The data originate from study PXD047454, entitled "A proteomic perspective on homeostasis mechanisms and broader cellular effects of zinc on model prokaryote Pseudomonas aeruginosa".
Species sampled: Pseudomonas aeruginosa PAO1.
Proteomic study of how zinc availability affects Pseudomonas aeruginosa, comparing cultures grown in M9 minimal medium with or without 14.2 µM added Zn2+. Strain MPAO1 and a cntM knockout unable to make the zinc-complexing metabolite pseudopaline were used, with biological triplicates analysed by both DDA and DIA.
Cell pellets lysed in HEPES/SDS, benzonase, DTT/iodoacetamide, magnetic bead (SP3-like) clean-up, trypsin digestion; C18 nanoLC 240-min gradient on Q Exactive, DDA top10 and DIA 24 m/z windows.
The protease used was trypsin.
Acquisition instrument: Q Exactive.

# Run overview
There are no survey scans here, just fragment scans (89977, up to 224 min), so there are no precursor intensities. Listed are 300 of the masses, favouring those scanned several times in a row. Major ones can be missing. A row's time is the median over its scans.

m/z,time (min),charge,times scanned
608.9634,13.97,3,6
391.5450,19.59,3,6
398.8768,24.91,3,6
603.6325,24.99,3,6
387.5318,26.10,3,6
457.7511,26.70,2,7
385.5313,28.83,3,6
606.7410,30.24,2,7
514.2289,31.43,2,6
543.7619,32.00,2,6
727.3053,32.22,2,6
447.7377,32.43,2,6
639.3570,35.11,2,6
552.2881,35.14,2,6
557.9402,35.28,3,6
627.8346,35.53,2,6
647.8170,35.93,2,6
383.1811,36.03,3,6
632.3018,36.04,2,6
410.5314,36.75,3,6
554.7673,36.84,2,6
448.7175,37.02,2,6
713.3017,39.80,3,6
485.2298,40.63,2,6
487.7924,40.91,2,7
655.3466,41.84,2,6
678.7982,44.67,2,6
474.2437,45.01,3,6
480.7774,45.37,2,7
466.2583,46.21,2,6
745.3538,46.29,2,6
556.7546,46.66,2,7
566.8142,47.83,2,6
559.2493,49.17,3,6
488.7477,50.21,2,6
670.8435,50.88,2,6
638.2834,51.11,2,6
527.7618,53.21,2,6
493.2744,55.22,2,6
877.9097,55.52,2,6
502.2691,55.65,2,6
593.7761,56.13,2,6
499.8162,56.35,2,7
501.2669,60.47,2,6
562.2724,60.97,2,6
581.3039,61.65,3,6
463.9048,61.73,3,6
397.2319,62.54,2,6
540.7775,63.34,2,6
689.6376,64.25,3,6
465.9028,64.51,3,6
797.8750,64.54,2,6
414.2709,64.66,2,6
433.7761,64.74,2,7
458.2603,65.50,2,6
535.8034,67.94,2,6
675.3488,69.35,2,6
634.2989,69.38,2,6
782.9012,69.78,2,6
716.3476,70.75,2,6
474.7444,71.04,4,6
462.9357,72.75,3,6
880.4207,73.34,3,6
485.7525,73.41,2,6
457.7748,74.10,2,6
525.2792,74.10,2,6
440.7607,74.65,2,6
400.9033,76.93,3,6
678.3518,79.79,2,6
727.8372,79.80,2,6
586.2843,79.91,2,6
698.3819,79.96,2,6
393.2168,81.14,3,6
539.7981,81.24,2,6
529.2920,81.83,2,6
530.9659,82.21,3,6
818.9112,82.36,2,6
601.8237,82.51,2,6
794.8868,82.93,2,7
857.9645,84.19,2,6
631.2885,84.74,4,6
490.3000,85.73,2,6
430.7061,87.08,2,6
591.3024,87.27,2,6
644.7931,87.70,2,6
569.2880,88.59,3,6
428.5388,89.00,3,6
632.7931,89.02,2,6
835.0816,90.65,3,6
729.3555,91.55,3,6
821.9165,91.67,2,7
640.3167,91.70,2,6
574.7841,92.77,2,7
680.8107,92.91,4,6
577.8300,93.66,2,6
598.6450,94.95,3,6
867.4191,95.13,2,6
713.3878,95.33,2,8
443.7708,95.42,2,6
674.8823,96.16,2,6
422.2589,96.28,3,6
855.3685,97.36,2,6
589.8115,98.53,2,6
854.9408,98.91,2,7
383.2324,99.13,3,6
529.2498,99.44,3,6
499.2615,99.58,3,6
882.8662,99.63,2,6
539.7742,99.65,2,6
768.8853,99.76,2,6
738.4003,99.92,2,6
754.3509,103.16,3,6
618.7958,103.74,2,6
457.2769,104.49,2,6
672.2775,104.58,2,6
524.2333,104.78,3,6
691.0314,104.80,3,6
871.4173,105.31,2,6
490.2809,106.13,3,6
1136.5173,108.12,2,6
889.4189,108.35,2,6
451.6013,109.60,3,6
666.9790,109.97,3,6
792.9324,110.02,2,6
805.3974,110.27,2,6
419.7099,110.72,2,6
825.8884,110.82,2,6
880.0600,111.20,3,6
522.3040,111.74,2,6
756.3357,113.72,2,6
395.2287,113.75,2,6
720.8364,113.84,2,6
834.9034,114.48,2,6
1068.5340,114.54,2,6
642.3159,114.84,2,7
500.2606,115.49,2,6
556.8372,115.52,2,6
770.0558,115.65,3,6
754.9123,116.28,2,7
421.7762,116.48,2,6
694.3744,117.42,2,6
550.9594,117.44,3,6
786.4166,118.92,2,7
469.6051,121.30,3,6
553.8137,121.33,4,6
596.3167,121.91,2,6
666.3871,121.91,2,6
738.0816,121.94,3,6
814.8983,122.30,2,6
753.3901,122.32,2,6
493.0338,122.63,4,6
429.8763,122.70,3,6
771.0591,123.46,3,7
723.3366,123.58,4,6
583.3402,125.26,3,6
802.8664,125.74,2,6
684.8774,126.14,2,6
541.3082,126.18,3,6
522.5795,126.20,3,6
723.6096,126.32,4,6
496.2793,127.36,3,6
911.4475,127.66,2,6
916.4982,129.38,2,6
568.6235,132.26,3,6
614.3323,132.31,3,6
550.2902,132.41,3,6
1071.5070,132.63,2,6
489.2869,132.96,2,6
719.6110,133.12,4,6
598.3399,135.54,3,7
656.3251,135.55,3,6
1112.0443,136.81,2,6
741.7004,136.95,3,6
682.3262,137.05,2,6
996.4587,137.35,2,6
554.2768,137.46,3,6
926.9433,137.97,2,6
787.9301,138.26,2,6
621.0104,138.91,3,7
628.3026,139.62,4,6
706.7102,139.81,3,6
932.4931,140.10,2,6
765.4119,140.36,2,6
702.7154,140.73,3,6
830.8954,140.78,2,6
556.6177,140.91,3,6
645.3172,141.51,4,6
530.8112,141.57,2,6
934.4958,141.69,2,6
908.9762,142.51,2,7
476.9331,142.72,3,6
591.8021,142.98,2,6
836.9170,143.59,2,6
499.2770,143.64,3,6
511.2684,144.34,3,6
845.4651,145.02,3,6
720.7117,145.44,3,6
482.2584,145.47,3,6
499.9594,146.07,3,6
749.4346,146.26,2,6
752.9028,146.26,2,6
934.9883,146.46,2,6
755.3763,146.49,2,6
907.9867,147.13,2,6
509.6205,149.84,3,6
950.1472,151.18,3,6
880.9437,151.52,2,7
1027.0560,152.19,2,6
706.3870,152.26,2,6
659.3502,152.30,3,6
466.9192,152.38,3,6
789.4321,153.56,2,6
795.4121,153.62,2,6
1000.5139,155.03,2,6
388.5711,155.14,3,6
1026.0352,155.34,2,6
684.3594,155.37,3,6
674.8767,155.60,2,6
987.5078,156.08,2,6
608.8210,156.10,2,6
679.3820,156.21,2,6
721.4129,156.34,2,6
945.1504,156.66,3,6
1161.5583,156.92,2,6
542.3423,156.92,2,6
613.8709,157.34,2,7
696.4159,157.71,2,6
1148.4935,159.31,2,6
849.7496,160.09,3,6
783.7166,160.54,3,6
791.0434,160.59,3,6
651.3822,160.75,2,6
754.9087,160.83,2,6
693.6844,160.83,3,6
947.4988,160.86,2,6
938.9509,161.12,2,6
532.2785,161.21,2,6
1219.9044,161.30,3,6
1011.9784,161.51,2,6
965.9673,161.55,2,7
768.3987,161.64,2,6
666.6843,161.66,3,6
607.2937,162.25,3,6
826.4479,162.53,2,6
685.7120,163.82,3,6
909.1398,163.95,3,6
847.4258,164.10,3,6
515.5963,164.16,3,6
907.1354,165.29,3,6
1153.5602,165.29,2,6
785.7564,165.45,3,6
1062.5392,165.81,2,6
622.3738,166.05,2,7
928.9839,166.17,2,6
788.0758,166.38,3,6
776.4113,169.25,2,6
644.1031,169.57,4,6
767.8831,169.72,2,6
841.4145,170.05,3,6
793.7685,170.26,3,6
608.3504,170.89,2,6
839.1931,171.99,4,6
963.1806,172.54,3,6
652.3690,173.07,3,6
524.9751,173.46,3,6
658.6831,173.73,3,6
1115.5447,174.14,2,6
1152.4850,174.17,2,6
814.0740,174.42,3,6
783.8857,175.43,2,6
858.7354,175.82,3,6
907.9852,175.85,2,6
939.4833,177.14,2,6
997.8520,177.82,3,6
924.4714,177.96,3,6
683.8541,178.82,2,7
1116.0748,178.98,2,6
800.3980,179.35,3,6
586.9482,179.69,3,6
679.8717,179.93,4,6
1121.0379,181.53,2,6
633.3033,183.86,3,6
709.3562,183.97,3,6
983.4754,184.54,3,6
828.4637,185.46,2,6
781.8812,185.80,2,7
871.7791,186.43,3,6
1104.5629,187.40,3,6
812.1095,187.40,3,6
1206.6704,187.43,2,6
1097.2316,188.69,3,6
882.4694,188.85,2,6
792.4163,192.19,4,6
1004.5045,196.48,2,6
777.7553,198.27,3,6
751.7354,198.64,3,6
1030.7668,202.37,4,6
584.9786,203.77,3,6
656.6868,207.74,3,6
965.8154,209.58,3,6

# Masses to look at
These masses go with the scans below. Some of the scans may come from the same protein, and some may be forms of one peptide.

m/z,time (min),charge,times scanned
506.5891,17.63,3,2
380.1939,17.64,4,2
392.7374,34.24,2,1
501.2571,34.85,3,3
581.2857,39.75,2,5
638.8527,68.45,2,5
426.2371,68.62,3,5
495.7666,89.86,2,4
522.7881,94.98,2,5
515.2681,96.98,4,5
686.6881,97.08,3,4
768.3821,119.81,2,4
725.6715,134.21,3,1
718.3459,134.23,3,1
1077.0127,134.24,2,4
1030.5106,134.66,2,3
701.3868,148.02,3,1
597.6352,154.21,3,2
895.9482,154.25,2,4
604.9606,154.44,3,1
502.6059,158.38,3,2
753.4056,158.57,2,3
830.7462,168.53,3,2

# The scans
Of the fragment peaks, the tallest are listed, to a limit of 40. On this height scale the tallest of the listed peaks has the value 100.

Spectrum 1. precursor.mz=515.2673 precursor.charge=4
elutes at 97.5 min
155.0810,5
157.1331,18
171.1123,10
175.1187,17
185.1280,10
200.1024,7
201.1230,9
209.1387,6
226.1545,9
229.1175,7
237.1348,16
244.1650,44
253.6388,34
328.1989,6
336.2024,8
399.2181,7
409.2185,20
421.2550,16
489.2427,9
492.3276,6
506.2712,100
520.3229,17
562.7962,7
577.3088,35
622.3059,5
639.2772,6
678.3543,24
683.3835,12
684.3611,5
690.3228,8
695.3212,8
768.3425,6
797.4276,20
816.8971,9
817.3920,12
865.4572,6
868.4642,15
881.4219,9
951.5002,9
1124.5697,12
Proposed peptides: {"AAGLLDQQHPGHSFGANIPK": "90%"}
Protein: Phosphomethylpyrimidine synthase (thiC, Q9HUJ2)
Labelled peaks:
244.1650 → y2
817.3920 → y15²⁺+i
226.1545 → y2-H2O
816.8971 → y15²⁺
200.1024 → b3
562.7962 → y11²⁺
Likely also present: AIVHVYNATAPSFR [z=3] - y1 175.1187, b2 185.1280, y3 409.2185, b4 421.2550, y4 506.2712, b5 520.3229, y5 577.3088, y6 678.3543, b6 683.3835, b7 797.4276, b8 868.4642

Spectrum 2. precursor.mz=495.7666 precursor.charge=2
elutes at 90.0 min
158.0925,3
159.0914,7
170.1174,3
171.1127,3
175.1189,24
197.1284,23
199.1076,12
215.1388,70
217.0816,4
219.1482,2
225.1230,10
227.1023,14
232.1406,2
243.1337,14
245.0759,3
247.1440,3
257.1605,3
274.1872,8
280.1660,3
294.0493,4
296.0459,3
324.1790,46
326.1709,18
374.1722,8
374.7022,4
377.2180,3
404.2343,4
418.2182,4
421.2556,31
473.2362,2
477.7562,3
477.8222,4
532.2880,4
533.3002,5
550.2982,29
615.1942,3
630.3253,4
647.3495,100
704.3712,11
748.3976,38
Proposed peptides: {"EITPEFVR": "99%"}
Protein: Phosphomethylpyrimidine synthase (thiC, Q9HUJ2)
Labelled peaks:
647.3495 → y5
215.1388 → a2
324.1790 → y5²⁺
748.3976 → y6
421.2556 → y3
550.2982 → y4
175.1189 → y1
326.1709 → b3-H2O
243.1337 → b2
227.1023 → PE internal
199.1076 → TP internal
225.1230 → b2-H2O
374.1722 → PEF internal
274.1872 → y2
630.3253 → y5-NH3
532.2880 → y4-H2O
374.7022 → y6²⁺
158.0925 → y1-NH3
247.1440 → FV internal
171.1127 → TP-CO internal
257.1605 → y2-NH3
219.1482 → FV-CO internal
473.2362 → PEFV internal

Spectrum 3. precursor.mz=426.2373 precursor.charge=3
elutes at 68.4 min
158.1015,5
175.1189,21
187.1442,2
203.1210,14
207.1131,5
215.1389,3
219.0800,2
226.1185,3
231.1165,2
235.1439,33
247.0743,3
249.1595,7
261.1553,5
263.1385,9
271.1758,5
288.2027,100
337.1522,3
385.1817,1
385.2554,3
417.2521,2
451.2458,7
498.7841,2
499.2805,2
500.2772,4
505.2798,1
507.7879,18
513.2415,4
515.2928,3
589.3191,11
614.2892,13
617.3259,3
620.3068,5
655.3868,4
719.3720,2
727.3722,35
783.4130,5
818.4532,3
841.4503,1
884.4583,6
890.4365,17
Proposed peptides: {"VYLTGSRPDIR": "99%"}
Protein: Phosphomethylpyrimidine synthase (thiC, Q9HUJ2)
Labelled peaks:
288.2027 → y2
235.1439 → a2
175.1189 → y1
507.7879 → y9²⁺
589.3191 → y10²⁺
263.1385 → b2
451.2458 → y8²⁺
884.4583 → y8-NH3
783.4130 → y7-NH3
271.1758 → y2-NH3
500.2772 → y4
215.1389 → LT internal
187.1442 → LT-CO internal
498.7841 → y9-H2O²⁺

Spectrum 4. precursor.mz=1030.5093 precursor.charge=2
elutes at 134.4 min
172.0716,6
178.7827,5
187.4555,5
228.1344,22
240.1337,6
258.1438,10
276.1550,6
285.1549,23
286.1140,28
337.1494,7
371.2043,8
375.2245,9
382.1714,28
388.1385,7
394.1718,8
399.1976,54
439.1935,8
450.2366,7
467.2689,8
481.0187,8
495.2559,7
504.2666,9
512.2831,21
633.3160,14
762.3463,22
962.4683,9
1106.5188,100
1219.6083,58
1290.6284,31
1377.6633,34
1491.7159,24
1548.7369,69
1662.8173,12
Proposed peptides: {"INGNIGNSALGSSIEEEVEK": "99%"}
Protein: Phosphomethylpyrimidine synthase (thiC, Q9HUJ2)
Labelled peaks:
1106.5188 → y10
1548.7369 → y15
1219.6083 → y11
399.1976 → b4
1377.6633 → y13
1290.6284 → y12
286.1140 → NGN internal
382.1714 → b4-NH3
1491.7159 → y14
285.1549 → b3
228.1344 → b2
762.3463 → y6
512.2831 → b5
633.3160 → y5
258.1438 → y2-H2O
375.2245 → y3
962.4683 → y8
504.2666 → y4
371.2043 → a4
495.2559 → b5-NH3
276.1550 → y2
172.0716 → NG internal

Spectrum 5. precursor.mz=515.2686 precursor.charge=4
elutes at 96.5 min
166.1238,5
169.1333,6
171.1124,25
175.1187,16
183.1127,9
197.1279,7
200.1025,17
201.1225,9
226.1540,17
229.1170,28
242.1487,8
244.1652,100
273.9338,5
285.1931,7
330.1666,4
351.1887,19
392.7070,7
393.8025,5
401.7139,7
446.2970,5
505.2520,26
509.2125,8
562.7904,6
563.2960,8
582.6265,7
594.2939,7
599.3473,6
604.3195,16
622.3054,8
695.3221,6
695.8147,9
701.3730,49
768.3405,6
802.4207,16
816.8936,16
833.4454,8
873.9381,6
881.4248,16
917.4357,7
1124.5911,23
Same precursor as scan 1. Shared peaks include that scan's b3, y2, y11²⁺ and y15²⁺.
Proposed peptides: {"AAGLLDQQHPGHSFGANIPK": "90%"}
Protein: Phosphomethylpyrimidine synthase (thiC, Q9HUJ2)
Labelled peaks:
244.1652 → y2
1124.5911 → y11
200.1025 → b3
226.1540 → y2-H2O
816.8936 → y15²⁺
242.1487 → AGL internal
833.4454 → y8
917.4357 → b9-NH3
582.6265 → y16³⁺
599.3473 → y6
562.7904 → y11²⁺
Likely also present: LDTPVSGWR [z=2] - y1 175.1187, b2 229.1170, b3 330.1666, y4 505.2520, y5 604.3195, y6 701.3730, y7 802.4207

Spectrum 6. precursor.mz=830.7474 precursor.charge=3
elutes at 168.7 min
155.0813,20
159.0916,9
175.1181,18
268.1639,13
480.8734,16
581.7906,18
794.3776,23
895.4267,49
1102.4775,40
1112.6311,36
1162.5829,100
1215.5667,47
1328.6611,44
Proposed peptides: {"WIDERGDTEILPGLTSEFGQAR": "90%"}
Protein: Phosphomethylpyrimidine synthase (thiC, Q9HUJ2)
Labelled peaks:
1162.5829 → y11
895.4267 → y8
1215.5667 → b10
1328.6611 → b11
1102.4775 → b9
794.3776 → y7
155.0813 → PG internal
175.1181 → y1
581.7906 → y11²⁺
268.1639 → LPG internal
159.0916 → imm(W)

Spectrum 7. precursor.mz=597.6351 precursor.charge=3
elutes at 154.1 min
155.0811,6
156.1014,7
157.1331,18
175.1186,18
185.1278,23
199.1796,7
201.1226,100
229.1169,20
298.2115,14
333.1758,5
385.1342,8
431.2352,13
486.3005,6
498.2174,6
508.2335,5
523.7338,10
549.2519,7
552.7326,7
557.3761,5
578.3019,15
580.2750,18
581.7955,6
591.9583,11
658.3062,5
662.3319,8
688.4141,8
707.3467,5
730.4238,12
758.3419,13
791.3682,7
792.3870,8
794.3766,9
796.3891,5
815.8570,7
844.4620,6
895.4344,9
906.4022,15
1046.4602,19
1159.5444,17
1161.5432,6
Relative to scan 6, the neutral mass is about 699.34 Da lighter. The peaks in common include scan 6's y1, y7 and y11²⁺.
Proposed peptides: {"GDTEILPGLTSEFGQAR": "90%"}
Protein: Phosphomethylpyrimidine synthase (thiC, Q9HUJ2)
Labelled peaks:
175.1186 → y1
578.3019 → y5
431.2352 → y4
591.9583 → precursor-NH3³⁺
794.3766 → y7
385.1342 → b4-H2O
581.7955 → y11²⁺
498.2174 → b5-H2O
707.3467 → y6

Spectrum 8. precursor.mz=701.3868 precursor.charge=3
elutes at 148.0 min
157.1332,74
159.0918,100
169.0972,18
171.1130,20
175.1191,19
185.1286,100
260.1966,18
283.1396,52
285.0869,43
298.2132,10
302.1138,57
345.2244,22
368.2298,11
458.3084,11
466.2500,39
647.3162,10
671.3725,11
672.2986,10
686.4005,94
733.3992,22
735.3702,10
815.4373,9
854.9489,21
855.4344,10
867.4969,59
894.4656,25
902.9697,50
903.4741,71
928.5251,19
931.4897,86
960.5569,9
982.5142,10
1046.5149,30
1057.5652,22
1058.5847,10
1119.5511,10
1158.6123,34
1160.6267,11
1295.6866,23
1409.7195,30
Proposed peptides: {"AIIPANINHTELEPMIIGR": "99%"}
Protein: Phosphomethylpyrimidine synthase (thiC, Q9HUJ2)
Labelled peaks:
185.1286 → b2
686.4005 → y6
157.1332 → a2
903.4741 → y16²⁺+i
283.1396 → PAN internal
902.9697 → y16²⁺
1158.6123 → y10
1409.7195 → y12
894.4656 → y16-NH3²⁺
1295.6866 → y11
1057.5652 → y9
345.2244 → y3
171.1130 → IG internal
175.1191 → y1
928.5251 → y8
169.0972 → PA internal
458.3084 → y4
298.2132 → b3
815.4373 → y7

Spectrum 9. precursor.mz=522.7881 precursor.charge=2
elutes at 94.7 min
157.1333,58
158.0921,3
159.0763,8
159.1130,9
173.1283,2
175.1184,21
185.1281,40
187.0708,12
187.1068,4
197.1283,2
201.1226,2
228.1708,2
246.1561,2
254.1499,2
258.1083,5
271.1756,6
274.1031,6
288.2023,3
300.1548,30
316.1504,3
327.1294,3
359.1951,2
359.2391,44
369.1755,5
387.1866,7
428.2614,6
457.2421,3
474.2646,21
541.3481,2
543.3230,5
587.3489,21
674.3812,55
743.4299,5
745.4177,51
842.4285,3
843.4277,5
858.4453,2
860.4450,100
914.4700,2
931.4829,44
Proposed peptides: {"LADASLDALR": "99%"}
Protein: Phosphomethylpyrimidine synthase (thiC, Q9HUJ2)
Labelled peaks:
860.4450 → y8
157.1333 → a2
674.3812 → y6
745.4177 → y7
931.4829 → y9
359.2391 → y3
185.1281 → b2
300.1548 → b3
175.1184 → y1
474.2646 → y4
587.3489 → y5
187.0708 → AD internal
159.0763 → AS internal
387.1866 → DASL internal
274.1031 → DAS internal
271.1756 → y2-NH3
258.1083 → ADA internal
842.4285 → y8-H2O
288.2023 → y2
316.1504 → SLD internal
158.0921 → y1-NH3
457.2421 → y4-NH3
201.1226 → SL internal
173.1283 → SL-CO internal

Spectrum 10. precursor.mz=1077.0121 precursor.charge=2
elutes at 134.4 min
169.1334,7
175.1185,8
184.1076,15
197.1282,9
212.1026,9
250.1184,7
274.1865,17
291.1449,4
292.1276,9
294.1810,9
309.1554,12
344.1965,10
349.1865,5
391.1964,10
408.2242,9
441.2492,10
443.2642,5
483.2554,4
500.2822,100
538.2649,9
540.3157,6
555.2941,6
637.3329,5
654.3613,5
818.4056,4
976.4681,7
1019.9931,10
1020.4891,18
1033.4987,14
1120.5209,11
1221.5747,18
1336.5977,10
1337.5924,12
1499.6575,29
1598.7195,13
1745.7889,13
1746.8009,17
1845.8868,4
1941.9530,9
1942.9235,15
Proposed peptides: {"NPPVFVYDTSGPYTDPEVR": "99%"}
Protein: Phosphomethylpyrimidine synthase (thiC, Q9HUJ2)
Labelled peaks:
500.2822 → y4
1499.6575 → y13
1221.5747 → y11
1020.4891 → y18²⁺+i
1746.8009 → y15+i
274.1865 → y2
184.1076 → a2
1033.4987 → b9
1745.7889 → y15
1598.7195 → y14
309.1554 → b3
1337.5924 → y12+i
1120.5209 → b10
1019.9931 → y18²⁺
1336.5977 → y12
391.1964 → b4-NH3
441.2492 → PPVF internal
344.1965 → PVF internal
408.2242 → b4
197.1282 → PV internal
292.1276 → b3-NH3
538.2649 → b5-NH3
294.1810 → PPV internal
212.1026 → b2
175.1185 → y1
976.4681 → y8
169.1334 → PV-CO internal
540.3157 → PPVFV internal
555.2941 → b5
637.3329 → b6-NH3
654.3613 → b6
443.2642 → PVFV internal
291.1449 → b3-H2O
483.2554 → y4-NH3

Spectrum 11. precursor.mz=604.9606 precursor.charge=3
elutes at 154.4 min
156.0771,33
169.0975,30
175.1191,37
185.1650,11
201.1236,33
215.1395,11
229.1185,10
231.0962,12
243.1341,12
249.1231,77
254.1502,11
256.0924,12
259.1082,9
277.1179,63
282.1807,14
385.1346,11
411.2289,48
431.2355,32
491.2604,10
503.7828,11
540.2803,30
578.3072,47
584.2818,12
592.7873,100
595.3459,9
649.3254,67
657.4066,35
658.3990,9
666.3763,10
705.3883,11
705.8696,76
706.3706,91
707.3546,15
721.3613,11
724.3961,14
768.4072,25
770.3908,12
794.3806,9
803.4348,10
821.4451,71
Proposed peptides: none found

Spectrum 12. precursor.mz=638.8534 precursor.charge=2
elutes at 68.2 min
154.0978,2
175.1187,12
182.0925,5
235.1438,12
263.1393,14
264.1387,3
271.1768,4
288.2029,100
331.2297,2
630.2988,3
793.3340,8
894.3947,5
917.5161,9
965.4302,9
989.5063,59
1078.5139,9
Same neutral mass as scan 3, at another charge and at about the same time. The peaks in common include that scan's b2, y1 and y2.
Proposed peptides: {"VYLTGSRPDIR": "90%"}
Protein: Phosphomethylpyrimidine synthase (thiC, Q9HUJ2)
Labelled peaks:
288.2029 → y2
989.5063 → b9
263.1393 → b2
235.1438 → a2
175.1187 → y1
271.1768 → y2-NH3

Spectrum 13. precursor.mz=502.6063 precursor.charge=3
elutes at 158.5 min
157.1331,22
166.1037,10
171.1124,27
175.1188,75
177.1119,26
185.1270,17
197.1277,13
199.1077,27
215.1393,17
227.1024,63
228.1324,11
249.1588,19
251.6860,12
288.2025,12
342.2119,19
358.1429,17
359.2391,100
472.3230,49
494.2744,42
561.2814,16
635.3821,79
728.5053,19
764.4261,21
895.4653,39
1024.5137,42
Proposed peptides: {"GIITPEMEYIAIR": "99%"}
Protein: Phosphomethylpyrimidine synthase (thiC, Q9HUJ2)
Labelled peaks:
359.2391 → y3
635.3821 → y5
175.1188 → y1
227.1024 → PE internal
472.3230 → y4
1024.5137 → y8
895.4653 → y7
199.1077 → TP internal
171.1124 → b2
157.1331 → IA-CO internal
764.4261 → y6
342.2119 → y3-NH3
185.1270 → IA internal
358.1429 → PEM internal
215.1393 → IT internal
561.2814 → y9²⁺
197.1277 → IT-H2O internal
288.2025 → y2

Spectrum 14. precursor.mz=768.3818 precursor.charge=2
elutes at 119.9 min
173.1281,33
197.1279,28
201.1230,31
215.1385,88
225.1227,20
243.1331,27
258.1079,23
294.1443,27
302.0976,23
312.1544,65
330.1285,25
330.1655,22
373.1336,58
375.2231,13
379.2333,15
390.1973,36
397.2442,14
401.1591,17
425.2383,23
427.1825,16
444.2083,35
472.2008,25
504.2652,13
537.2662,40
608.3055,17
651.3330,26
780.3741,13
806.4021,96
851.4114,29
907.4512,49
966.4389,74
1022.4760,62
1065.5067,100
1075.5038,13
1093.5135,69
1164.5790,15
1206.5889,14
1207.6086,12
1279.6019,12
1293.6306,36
Proposed peptides: {"EISLADTPTAFGGEK": "99%"}
Protein: Phosphomethylpyrimidine synthase (thiC, Q9HUJ2)
Labelled peaks:
806.4021 → y8
215.1385 → a2
1093.5135 → y11
312.1544 → b3-H2O
1022.4760 → y10
907.4512 → y9
537.2662 → y5
390.1973 → y4
1293.6306 → y13
173.1281 → IS-CO internal
201.1230 → IS internal
243.1331 → b2
425.2383 → b4-H2O
330.1655 → b3
225.1227 → b2-H2O
608.3055 → y6
1206.5889 → y12
1075.5038 → y11-H2O
Likely also present: AADDVVDAEFEEVK [z=2] - b3 258.1079, b4 373.1336, y3 375.2231, b5 472.2008, y4 504.2652, y5 651.3330, y6 780.3741, y7 851.4114, y8 966.4389, y9 1065.5067, y10 1164.5790, y11 1279.6019

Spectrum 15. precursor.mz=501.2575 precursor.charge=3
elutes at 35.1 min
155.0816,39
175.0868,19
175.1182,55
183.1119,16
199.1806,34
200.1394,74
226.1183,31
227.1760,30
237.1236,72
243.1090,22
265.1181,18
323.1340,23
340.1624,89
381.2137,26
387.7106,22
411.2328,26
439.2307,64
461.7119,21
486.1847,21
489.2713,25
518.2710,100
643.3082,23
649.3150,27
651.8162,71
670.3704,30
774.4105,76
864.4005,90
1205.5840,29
Proposed peptides: {"AKPGANVSQMHYAK": "90%"}
Protein: Phosphomethylpyrimidine synthase (thiC, Q9HUJ2)
Labelled peaks:
518.2710 → y4
864.4005 → y7
340.1624 → PGAN internal
200.1394 → b2
651.8162 → y12²⁺
439.2307 → PGANV internal
226.1183 → PGA internal
1205.5840 → y11
649.3150 → y5
381.2137 → y3
643.3082 → y12-NH3²⁺
243.1090 → GAN internal
183.1119 → b2-NH3

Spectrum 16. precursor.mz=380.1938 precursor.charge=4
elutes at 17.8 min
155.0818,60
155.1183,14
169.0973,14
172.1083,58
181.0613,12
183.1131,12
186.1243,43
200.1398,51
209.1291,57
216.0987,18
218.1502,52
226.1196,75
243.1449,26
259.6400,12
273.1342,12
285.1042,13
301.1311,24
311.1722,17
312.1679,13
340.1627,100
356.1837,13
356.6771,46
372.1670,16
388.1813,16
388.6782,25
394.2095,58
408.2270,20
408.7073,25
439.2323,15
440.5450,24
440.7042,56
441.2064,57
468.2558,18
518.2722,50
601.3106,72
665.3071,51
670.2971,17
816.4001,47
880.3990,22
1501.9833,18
Against scan 15, the neutral mass is about 16.00 Da heavier. Recurring here: that scan's b2 and y4. Moved by the same mass: scan 15's y5 to 665.3071, y7 to 880.3990.
Proposed peptides: {"AKPGANVSQM[Oxidation]HYAK": "90%"}
Protein: Phosphomethylpyrimidine synthase (thiC, Q9HUJ2)
Labelled peaks:
340.1627 → PGAN internal
226.1196 → PGA internal
601.3106 → y5-CH4SO
441.2064 → y7²⁺+i
440.7042 → y7²⁺
218.1502 → y2
665.3071 → y5
200.1398 → b2
518.2722 → y4
816.4001 → y7-CH4SO
408.7073 → y7-CH4SO²⁺
388.6782 → y6-NH3²⁺
880.3990 → y7
408.2270 → b5-NH3
311.1722 → b7-NH3²⁺
372.1670 → HYA internal
439.2323 → PGANV internal
169.0973 → b4-NH3²⁺
259.6400 → y4²⁺
183.1131 → b2-NH3

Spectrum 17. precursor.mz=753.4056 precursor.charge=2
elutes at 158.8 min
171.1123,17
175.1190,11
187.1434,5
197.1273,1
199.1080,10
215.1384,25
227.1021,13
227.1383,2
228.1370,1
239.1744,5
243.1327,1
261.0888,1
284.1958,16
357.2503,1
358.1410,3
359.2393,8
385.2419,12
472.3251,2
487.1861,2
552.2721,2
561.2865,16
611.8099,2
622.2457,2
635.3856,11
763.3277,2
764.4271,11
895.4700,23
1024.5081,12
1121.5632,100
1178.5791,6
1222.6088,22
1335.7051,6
The same neutral mass as scan 13, in a different charge state and at about the same time. The peaks in common include that scan's y1, y3, y4, y5, y6, y7, y8 and y9²⁺.
Proposed peptides: {"GIITPEMEYIAIR": "99%"}
Protein: Phosphomethylpyrimidine synthase (thiC, Q9HUJ2)
Labelled peaks:
1121.5632 → y9
215.1384 → IT internal
895.4700 → y7
1222.6088 → y10
171.1123 → b2
561.2865 → y9²⁺
284.1958 → b3
227.1021 → PE internal
1024.5081 → y8
385.2419 → b4
635.3856 → y5
764.4271 → y6
175.1190 → y1
199.1080 → TP internal
359.2393 → y3
1335.7051 → y11
187.1434 → IT-CO internal
358.1410 → PEM internal
472.3251 → y4
611.8099 → y10²⁺
763.3277 → PEMEYI internal
487.1861 → PEME internal
357.2503 → a4
261.0888 → EM internal
197.1273 → IT-H2O internal

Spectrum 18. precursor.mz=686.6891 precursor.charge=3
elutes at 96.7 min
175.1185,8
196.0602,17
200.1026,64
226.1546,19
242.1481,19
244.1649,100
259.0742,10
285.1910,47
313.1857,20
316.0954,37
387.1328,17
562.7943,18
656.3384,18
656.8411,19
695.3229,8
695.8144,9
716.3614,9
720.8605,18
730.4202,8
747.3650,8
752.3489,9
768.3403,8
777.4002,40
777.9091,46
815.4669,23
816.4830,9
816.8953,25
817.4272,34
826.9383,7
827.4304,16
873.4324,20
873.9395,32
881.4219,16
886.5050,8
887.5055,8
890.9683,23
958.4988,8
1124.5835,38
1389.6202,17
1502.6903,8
Same neutral mass as scan 5, at another charge and at about the same time. Recurring here: that scan's b3, y2, y11, y11²⁺ and y15²⁺.
Proposed peptides: {"AAGLLDQQHPGHSFGANIPK": "90%"}
Protein: Phosphomethylpyrimidine synthase (thiC, Q9HUJ2)
Labelled peaks:
244.1649 → y2
200.1026 → b3
285.1910 → a4
1124.5835 → y11
873.9395 → y16²⁺+i
816.8953 → y15²⁺
873.4324 → y16²⁺
313.1857 → b4
242.1481 → AGL internal
226.1546 → y2-H2O
562.7943 → y11²⁺
958.4988 → y18²⁺

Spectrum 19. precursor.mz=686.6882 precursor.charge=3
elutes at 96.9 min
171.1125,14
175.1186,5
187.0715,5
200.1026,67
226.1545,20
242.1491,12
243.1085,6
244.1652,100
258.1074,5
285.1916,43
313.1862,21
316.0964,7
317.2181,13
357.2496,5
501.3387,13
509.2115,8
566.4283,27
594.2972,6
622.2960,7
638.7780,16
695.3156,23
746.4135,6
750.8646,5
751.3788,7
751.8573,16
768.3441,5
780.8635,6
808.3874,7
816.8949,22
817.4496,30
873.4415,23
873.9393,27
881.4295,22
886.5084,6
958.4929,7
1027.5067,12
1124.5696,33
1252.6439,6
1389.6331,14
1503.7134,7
The same neutral mass as scan 5, in a different charge state and at about the same time. Shared peaks include scan 5's b3, y2, y11 and y15²⁺.
Proposed peptides: {"AAGLLDQQHPGHSFGANIPK": "90%"}
Protein: Phosphomethylpyrimidine synthase (thiC, Q9HUJ2)
Labelled peaks:
244.1652 → y2
200.1026 → b3
285.1916 → a4
1124.5696 → y11
873.9393 → y16²⁺+i
873.4415 → y16²⁺
816.8949 → y15²⁺
313.1862 → b4
226.1545 → y2-H2O
171.1125 → GL internal
242.1491 → AGL internal
509.2115 → DQQH internal
808.3874 → y15-NH3²⁺
958.4929 → y18²⁺
746.4135 → y7
243.1085 → GAN internal
750.8646 → y14-NH3²⁺
357.2496 → y3

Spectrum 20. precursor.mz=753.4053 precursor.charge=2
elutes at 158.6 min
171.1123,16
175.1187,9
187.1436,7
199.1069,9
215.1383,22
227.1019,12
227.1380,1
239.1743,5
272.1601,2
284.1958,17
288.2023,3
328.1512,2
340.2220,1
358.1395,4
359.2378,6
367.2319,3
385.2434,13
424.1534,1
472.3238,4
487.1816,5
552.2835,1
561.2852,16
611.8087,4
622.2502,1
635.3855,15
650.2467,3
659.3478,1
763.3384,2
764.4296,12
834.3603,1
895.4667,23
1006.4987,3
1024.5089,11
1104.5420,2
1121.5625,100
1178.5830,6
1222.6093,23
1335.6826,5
The same precursor as scan 17 and at about the same time. Shared peaks include that scan's y6, y7, y8, y9, y9²⁺, y10, y10²⁺ and y11.
Proposed peptides: {"GIITPEMEYIAIR": "99%"}
Protein: Phosphomethylpyrimidine synthase (thiC, Q9HUJ2)
Labelled peaks:
1121.5625 → y9
1222.6093 → y10
895.4667 → y7
215.1383 → IT internal
284.1958 → b3
171.1123 → b2
561.2852 → y9²⁺
635.3855 → y5
385.2434 → b4
764.4296 → y6
227.1019 → PE internal
1024.5089 → y8
175.1187 → y1
199.1069 → TP internal
187.1436 → IT-CO internal
359.2378 → y3
1335.6826 → y11
487.1816 → PEME internal
611.8087 → y10²⁺
358.1395 → PEM internal
472.3238 → y4
1006.4987 → y8-H2O
650.2467 → PEMEY internal
288.2023 → y2
367.2319 → b4-H2O
1104.5420 → y9-NH3
328.1512 → TPE internal
659.3478 → y11-H2O²⁺
552.2835 → y9-H2O²⁺
424.1534 → MEY internal

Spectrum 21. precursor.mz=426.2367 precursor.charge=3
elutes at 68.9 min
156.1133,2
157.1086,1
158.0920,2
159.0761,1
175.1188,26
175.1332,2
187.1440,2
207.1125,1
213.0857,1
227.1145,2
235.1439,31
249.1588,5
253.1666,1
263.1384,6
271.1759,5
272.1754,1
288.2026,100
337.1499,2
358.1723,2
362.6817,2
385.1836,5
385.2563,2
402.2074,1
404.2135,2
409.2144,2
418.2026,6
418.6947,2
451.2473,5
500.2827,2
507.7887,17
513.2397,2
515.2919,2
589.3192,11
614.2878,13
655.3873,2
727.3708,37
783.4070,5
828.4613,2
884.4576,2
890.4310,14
Same precursor as scan 3. Recurring here: scan 3's b2, y1, y2, y4, y8²⁺, y9²⁺ and y10²⁺.
Proposed peptides: {"VYLTGSRPDIR": "99%"}
Protein: Phosphomethylpyrimidine synthase (thiC, Q9HUJ2)
Labelled peaks:
288.2026 → y2
235.1439 → a2
175.1188 → y1
507.7887 → y9²⁺
589.3192 → y10²⁺
263.1384 → b2
783.4070 → y7-NH3
451.2473 → y8²⁺
271.1759 → y2-NH3
884.4576 → y8-NH3
500.2827 → y4
158.0920 → y1-NH3
157.1086 → y1-H2O
159.0761 → TG internal
402.2074 → TGSR internal
213.0857 → PD internal

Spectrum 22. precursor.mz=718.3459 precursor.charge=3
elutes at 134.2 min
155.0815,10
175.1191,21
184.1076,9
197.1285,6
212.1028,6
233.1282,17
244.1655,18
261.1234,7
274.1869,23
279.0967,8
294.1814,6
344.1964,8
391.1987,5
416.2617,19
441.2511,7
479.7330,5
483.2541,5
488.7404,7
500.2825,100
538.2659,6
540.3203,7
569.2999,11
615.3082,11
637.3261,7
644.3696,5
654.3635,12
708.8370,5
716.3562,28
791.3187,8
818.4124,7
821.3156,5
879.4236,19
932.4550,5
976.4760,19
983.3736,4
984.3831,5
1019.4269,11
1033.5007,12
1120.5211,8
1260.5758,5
Same neutral mass as scan 10, at another charge and at about the same time. The peaks in common include scan 10's b2, b6, b9, b10, y1, y2, y4 and y8.
Proposed peptides: {"NPPVFVYDTSGPYTDPEVR": "99%"}
Protein: Phosphomethylpyrimidine synthase (thiC, Q9HUJ2)
Labelled peaks:
500.2825 → y4
716.3562 → y6
274.1869 → y2
175.1191 → y1
879.4236 → y7
976.4760 → y8
233.1282 → PY-CO internal
654.3635 → b6
1033.5007 → b9
615.3082 → y5
155.0815 → GP internal
184.1076 → a2
1120.5211 → b10
344.1964 → PVF internal
279.0967 → YD internal
488.7404 → y8²⁺
637.3261 → b6-NH3
261.1234 → PY internal
441.2511 → PPVF internal
540.3203 → PPVFV internal
197.1285 → PV internal
294.1814 → PPV internal
212.1028 → b2
538.2659 → b5-NH3
479.7330 → y8-H2O²⁺
932.4550 → b8
483.2541 → y4-NH3
391.1987 → b4-NH3

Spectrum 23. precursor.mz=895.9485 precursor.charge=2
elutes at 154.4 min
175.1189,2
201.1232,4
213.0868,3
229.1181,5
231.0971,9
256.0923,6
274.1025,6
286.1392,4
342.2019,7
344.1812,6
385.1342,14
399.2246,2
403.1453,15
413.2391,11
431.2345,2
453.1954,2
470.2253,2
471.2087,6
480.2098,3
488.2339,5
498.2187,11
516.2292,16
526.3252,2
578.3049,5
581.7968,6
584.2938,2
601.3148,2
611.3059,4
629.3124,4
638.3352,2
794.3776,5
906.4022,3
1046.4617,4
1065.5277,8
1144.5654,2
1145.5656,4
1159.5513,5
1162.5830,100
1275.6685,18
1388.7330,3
The same neutral mass as scan 7, at another charge and at about the same time. The peaks in common include that scan's y1, y4, y5, y7 and y11²⁺.
Proposed peptides: {"GDTEILPGLTSEFGQAR": "99%"}
Protein: Phosphomethylpyrimidine synthase (thiC, Q9HUJ2)
Labelled peaks:
1162.5830 → y11
1275.6685 → y12
516.2292 → b5
403.1453 → b4
385.1342 → b4-H2O
498.2187 → b5-H2O
231.0971 → TE internal
1065.5277 → y10
581.7968 → y11²⁺
344.1812 → TEI internal
256.0923 → b3-H2O
274.1025 → b3
488.2339 → a5
578.3049 → y5
794.3776 → y7
611.3059 → b6-H2O
1145.5656 → y11-NH3
629.3124 → b6
213.0868 → TE-H2O internal
601.3148 → a6
175.1189 → y1
1144.5654 → y11-H2O
638.3352 → y12²⁺
431.2345 → y4

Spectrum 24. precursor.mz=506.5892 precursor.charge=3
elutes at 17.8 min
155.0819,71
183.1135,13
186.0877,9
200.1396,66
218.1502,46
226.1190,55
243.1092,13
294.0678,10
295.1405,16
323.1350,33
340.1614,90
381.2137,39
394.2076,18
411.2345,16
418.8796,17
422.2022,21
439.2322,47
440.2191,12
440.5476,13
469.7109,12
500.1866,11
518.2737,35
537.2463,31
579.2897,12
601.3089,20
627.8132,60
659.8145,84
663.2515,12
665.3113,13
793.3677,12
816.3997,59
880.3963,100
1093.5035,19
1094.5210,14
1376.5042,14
Same neutral mass as scan 16, in a different charge state and at about the same time. The peaks in common include that scan's b2, y2, y4, y5 and y7.
Proposed peptides: {"AKPGANVSQM[Oxidation]HYAK": "99%"}
Protein: Phosphomethylpyrimidine synthase (thiC, Q9HUJ2)
Labelled peaks:
880.3963 → y7
340.1614 → PGAN internal
659.8145 → y12²⁺
200.1396 → b2
627.8132 → y12-CH4SO²⁺
816.3997 → y7-CH4SO
226.1190 → PGA internal
439.2322 → PGANV internal
218.1502 → y2
381.2137 → y3
518.2737 → y4
601.3089 → y5-CH4SO
1093.5035 → y9
183.1135 → b2-NH3
665.3113 → y5
243.1092 → GAN internal
793.3677 → y6

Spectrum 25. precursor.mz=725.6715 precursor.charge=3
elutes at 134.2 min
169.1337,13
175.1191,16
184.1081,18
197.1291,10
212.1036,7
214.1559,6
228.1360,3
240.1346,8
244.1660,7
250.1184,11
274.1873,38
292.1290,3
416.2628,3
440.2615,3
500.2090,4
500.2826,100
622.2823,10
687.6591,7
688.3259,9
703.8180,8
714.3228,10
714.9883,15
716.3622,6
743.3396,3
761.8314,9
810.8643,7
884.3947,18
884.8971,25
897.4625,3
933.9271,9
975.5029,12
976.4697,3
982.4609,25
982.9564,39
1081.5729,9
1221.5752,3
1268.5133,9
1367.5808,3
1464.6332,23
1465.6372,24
Against scan 22, this peptide measures about 21.98 Da heavier. The peaks in common include scan 22's b2, y1, y2, y4, y6 and y8.
Proposed peptides: {"NPPVFVYDTSGPYTDPEVR and a sodium ion in place of a proton (+21.982 Da), position not fixed by the fragments": "90%"}
Protein: Phosphomethylpyrimidine synthase (thiC, Q9HUJ2)
Labelled peaks:
500.2826 → y4
982.9564 → y17²⁺+i
274.1873 → y2
982.4609 → y17²⁺
884.8971 → y15²⁺+i
884.3947 → y15²⁺
184.1081 → a2
175.1191 → y1
169.1337 → PV-CO internal
197.1291 → PV internal
933.9271 → y16²⁺
687.6591 → y18³⁺
810.8643 → y14²⁺
212.1036 → b2
716.3622 → y6
1221.5752 → y11
743.3396 → PVFVYD[Cation:Na] internal
292.1290 → b3-NH3
976.4697 → y8

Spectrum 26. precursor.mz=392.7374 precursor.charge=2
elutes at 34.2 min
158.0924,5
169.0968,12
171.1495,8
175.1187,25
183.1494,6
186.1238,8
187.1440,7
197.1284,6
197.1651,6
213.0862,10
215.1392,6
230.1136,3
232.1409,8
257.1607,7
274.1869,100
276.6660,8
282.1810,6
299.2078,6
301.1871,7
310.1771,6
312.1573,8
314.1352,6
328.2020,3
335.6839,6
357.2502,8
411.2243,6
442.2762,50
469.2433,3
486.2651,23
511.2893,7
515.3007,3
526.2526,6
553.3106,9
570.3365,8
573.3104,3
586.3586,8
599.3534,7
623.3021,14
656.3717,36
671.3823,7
Proposed peptides: {"KGLPDVR": "98%"}
Protein: Phosphomethylpyrimidine synthase (thiC, Q9HUJ2)
Labelled peaks:
274.1869 → y2
656.3717 → y6
175.1187 → y1
486.2651 → y4
169.0968 → b2-NH3
213.0862 → PD internal
186.1238 → b2
312.1573 → PDV internal
511.2893 → b5
599.3534 → y5
257.1607 → y2-NH3
282.1810 → b3-NH3
299.2078 → b3
158.0924 → y1-NH3
469.2433 → y4-NH3

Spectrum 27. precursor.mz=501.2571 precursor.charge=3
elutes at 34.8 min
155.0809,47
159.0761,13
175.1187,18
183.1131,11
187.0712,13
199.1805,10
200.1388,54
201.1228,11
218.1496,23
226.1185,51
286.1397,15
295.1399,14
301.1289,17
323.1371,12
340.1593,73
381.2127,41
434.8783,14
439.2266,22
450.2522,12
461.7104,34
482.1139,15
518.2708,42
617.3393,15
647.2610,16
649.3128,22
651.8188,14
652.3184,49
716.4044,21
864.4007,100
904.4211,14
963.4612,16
The same precursor as scan 15 and at about the same time. Shared peaks include scan 15's b2, y3, y4, y5, y7 and y12²⁺.
Proposed peptides: {"AKPGANVSQMHYAK": "99%"}
Protein: Phosphomethylpyrimidine synthase (thiC, Q9HUJ2)
Labelled peaks:
864.4007 → y7
340.1593 → PGAN internal
200.1388 → b2
226.1185 → PGA internal
155.0809 → PG internal
518.2708 → y4
381.2127 → y3
218.1496 → y2
649.3128 → y5
439.2266 → PGANV internal
301.1289 → HY internal
963.4612 → y8
651.8188 → y12²⁺
434.8783 → y12³⁺
201.1228 → y2-NH3
183.1131 → b2-NH3

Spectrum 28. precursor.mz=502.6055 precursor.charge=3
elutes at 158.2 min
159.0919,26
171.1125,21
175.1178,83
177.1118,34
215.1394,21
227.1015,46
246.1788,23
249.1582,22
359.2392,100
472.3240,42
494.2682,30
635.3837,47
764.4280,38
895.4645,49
The same neutral mass as scan 20, at another charge and at about the same time. Recurring here: that scan's b2, y1, y3, y4, y5, y6 and y7.
Proposed peptides: {"GIITPEMEYIAIR": "99%"}
Protein: Phosphomethylpyrimidine synthase (thiC, Q9HUJ2)
Labelled peaks:
359.2392 → y3
175.1178 → y1
895.4645 → y7
635.3837 → y5
227.1015 → PE internal
472.3240 → y4
764.4280 → y6
215.1394 → IT internal
171.1125 → b2

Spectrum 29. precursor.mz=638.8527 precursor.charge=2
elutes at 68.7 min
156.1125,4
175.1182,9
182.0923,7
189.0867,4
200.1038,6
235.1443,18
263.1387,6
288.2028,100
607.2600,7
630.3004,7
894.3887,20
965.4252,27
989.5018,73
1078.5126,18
The same neutral mass as scan 3, in a different charge state and at about the same time. Shared peaks include scan 3's b2, y1 and y2.
Proposed peptides: {"VYLTGSRPDIR": "90%"}
Protein: Phosphomethylpyrimidine synthase (thiC, Q9HUJ2)
Labelled peaks:
288.2028 → y2
989.5018 → b9
235.1443 → a2
175.1182 → y1
263.1387 → b2
Likely also present: QAIATWC[Carbamidomethyl]QGSR [z=2] - b2 200.1038, y5 607.2600, y7 894.3887, y8 965.4252, y9 1078.5126

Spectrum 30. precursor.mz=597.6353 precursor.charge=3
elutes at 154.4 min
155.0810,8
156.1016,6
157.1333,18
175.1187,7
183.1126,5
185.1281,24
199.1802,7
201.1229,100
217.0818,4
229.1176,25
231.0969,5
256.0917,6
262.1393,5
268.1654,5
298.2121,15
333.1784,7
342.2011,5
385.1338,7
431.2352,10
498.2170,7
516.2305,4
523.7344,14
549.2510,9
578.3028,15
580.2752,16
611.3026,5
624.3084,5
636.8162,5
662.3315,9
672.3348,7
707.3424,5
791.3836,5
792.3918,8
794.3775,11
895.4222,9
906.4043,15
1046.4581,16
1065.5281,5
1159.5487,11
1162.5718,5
The same precursor as scan 7 and at about the same time. Recurring here: that scan's y1, y4, y5, y6 and y7.
Proposed peptides: {"GDTEILPGLTSEFGQAR": "99%"}
Protein: Phosphomethylpyrimidine synthase (thiC, Q9HUJ2)
Labelled peaks:
578.3028 → y5
794.3775 → y7
431.2352 → y4
895.4222 → y8
385.1338 → b4-H2O
498.2170 → b5-H2O
175.1187 → y1
256.0917 → b3-H2O
707.3424 → y6
611.3026 → b6-H2O
268.1654 → LPG internal
1065.5281 → y10
1162.5718 → y11
516.2305 → b5

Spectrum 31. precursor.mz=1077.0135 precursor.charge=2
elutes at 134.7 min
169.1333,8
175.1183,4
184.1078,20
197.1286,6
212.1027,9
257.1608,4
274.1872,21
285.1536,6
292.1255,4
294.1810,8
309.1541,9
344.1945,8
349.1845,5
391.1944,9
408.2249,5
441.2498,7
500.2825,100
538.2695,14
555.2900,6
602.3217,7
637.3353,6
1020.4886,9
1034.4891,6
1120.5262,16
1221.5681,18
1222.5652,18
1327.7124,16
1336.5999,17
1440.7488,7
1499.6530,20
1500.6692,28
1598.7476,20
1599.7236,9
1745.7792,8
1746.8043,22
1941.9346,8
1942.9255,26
The same precursor as scan 10 and at about the same time. The peaks in common include scan 10's y1, y2, y4, y11, y12, y13, y14 and y15.
Proposed peptides: {"NPPVFVYDTSGPYTDPEVR": "99%"}
Protein: Phosphomethylpyrimidine synthase (thiC, Q9HUJ2)
Labelled peaks:
500.2825 → y4
1500.6692 → y13+i
274.1872 → y2
184.1078 → a2
1499.6530 → y13
1598.7476 → y14
1222.5652 → y11+i
1221.5681 → y11
1336.5999 → y12
1120.5262 → b10
538.2695 → b5-NH3
309.1541 → b3
391.1944 → b4-NH3
212.1027 → b2
169.1333 → PV-CO internal
344.1945 → PVF internal
1745.7792 → y15
1941.9346 → y17
294.1810 → PPV internal
441.2498 → PPVF internal
197.1286 → PV internal
555.2900 → b5
637.3353 → b6-NH3
408.2249 → b4
175.1183 → y1
292.1255 → b3-NH3
257.1608 → y2-NH3

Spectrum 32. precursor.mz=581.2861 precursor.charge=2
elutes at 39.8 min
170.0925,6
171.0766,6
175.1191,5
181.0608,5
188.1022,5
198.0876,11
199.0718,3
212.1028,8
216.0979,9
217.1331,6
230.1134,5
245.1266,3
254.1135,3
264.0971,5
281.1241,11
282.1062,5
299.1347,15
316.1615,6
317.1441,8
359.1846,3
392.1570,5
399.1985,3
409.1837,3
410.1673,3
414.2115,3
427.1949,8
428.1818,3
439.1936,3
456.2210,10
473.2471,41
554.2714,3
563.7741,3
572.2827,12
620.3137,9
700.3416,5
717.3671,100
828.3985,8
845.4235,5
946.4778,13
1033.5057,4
Proposed peptides: {"QSTQPFPNSR": "99%"}
Protein: Phosphomethylpyrimidine synthase (thiC, Q9HUJ2)
Labelled peaks:
717.3671 → y6
473.2471 → y4
299.1347 → b3-H2O
946.4778 → y8
572.2827 → precursor-H2O²⁺
198.0876 → b2-H2O
456.2210 → y4-NH3
216.0979 → b2
620.3137 → y5
828.3985 → y7-NH3
317.1441 → b3
427.1949 → b4-H2O
212.1028 → PN internal
230.1134 → TQ internal
845.4235 → y7
188.1022 → a2
175.1191 → y1
700.3416 → y6-NH3
1033.5057 → y9
199.0718 → b2-NH3
359.1846 → y6²⁺
414.2115 → y7-H2O²⁺
428.1818 → b4-NH3
245.1266 → y2-NH3

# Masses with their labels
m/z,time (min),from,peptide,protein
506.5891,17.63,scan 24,AKPGANVSQM[Oxidation]HYAK,thiC
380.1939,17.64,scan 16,AKPGANVSQM[Oxidation]HYAK,thiC
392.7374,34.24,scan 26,KGLPDVR,thiC
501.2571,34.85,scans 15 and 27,AKPGANVSQMHYAK,thiC
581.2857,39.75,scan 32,QSTQPFPNSR,thiC
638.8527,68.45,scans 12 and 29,VYLTGSRPDIR,thiC
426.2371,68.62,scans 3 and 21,VYLTGSRPDIR,thiC
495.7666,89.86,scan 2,EITPEFVR,thiC
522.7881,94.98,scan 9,LADASLDALR,thiC
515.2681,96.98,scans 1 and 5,AAGLLDQQHPGHSFGANIPK,thiC
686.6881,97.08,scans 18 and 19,AAGLLDQQHPGHSFGANIPK,thiC
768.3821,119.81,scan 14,EISLADTPTAFGGEK,thiC
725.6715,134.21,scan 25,NPPVFVYDTSGPYTDPEVR with a sodium ion in place of a proton (+21.982 Da) (unlocalised),thiC
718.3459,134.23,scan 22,NPPVFVYDTSGPYTDPEVR,thiC
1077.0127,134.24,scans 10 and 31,NPPVFVYDTSGPYTDPEVR,thiC
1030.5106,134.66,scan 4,INGNIGNSALGSSIEEEVEK,thiC
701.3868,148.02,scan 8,AIIPANINHTELEPMIIGR,thiC
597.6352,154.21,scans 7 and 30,GDTEILPGLTSEFGQAR,thiC
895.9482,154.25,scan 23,GDTEILPGLTSEFGQAR,thiC
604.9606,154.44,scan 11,unlabelled,-
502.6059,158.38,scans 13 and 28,GIITPEMEYIAIR,thiC
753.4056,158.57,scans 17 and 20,GIITPEMEYIAIR,thiC
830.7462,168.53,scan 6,WIDERGDTEILPGLTSEFGQAR,thiC

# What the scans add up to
- Scans 1, 2, 3, 4, 5, 6, 7, 8, 9, 10, 12, 13, 14, 15, 16, 17, 18, 19, 20, 21, 22, 23, 24, 25, 26, 27, 28, 29, 30, 31 and 32: 14 peptides of Phosphomethylpyrimidine synthase (thiC, Q9HUJ2). These scans cover residues 18-27, 29-39, 44-77, 82-88, 91-122, 132-145, 147-159, 169-196, 204-222 and 228-247 of its 627 residues.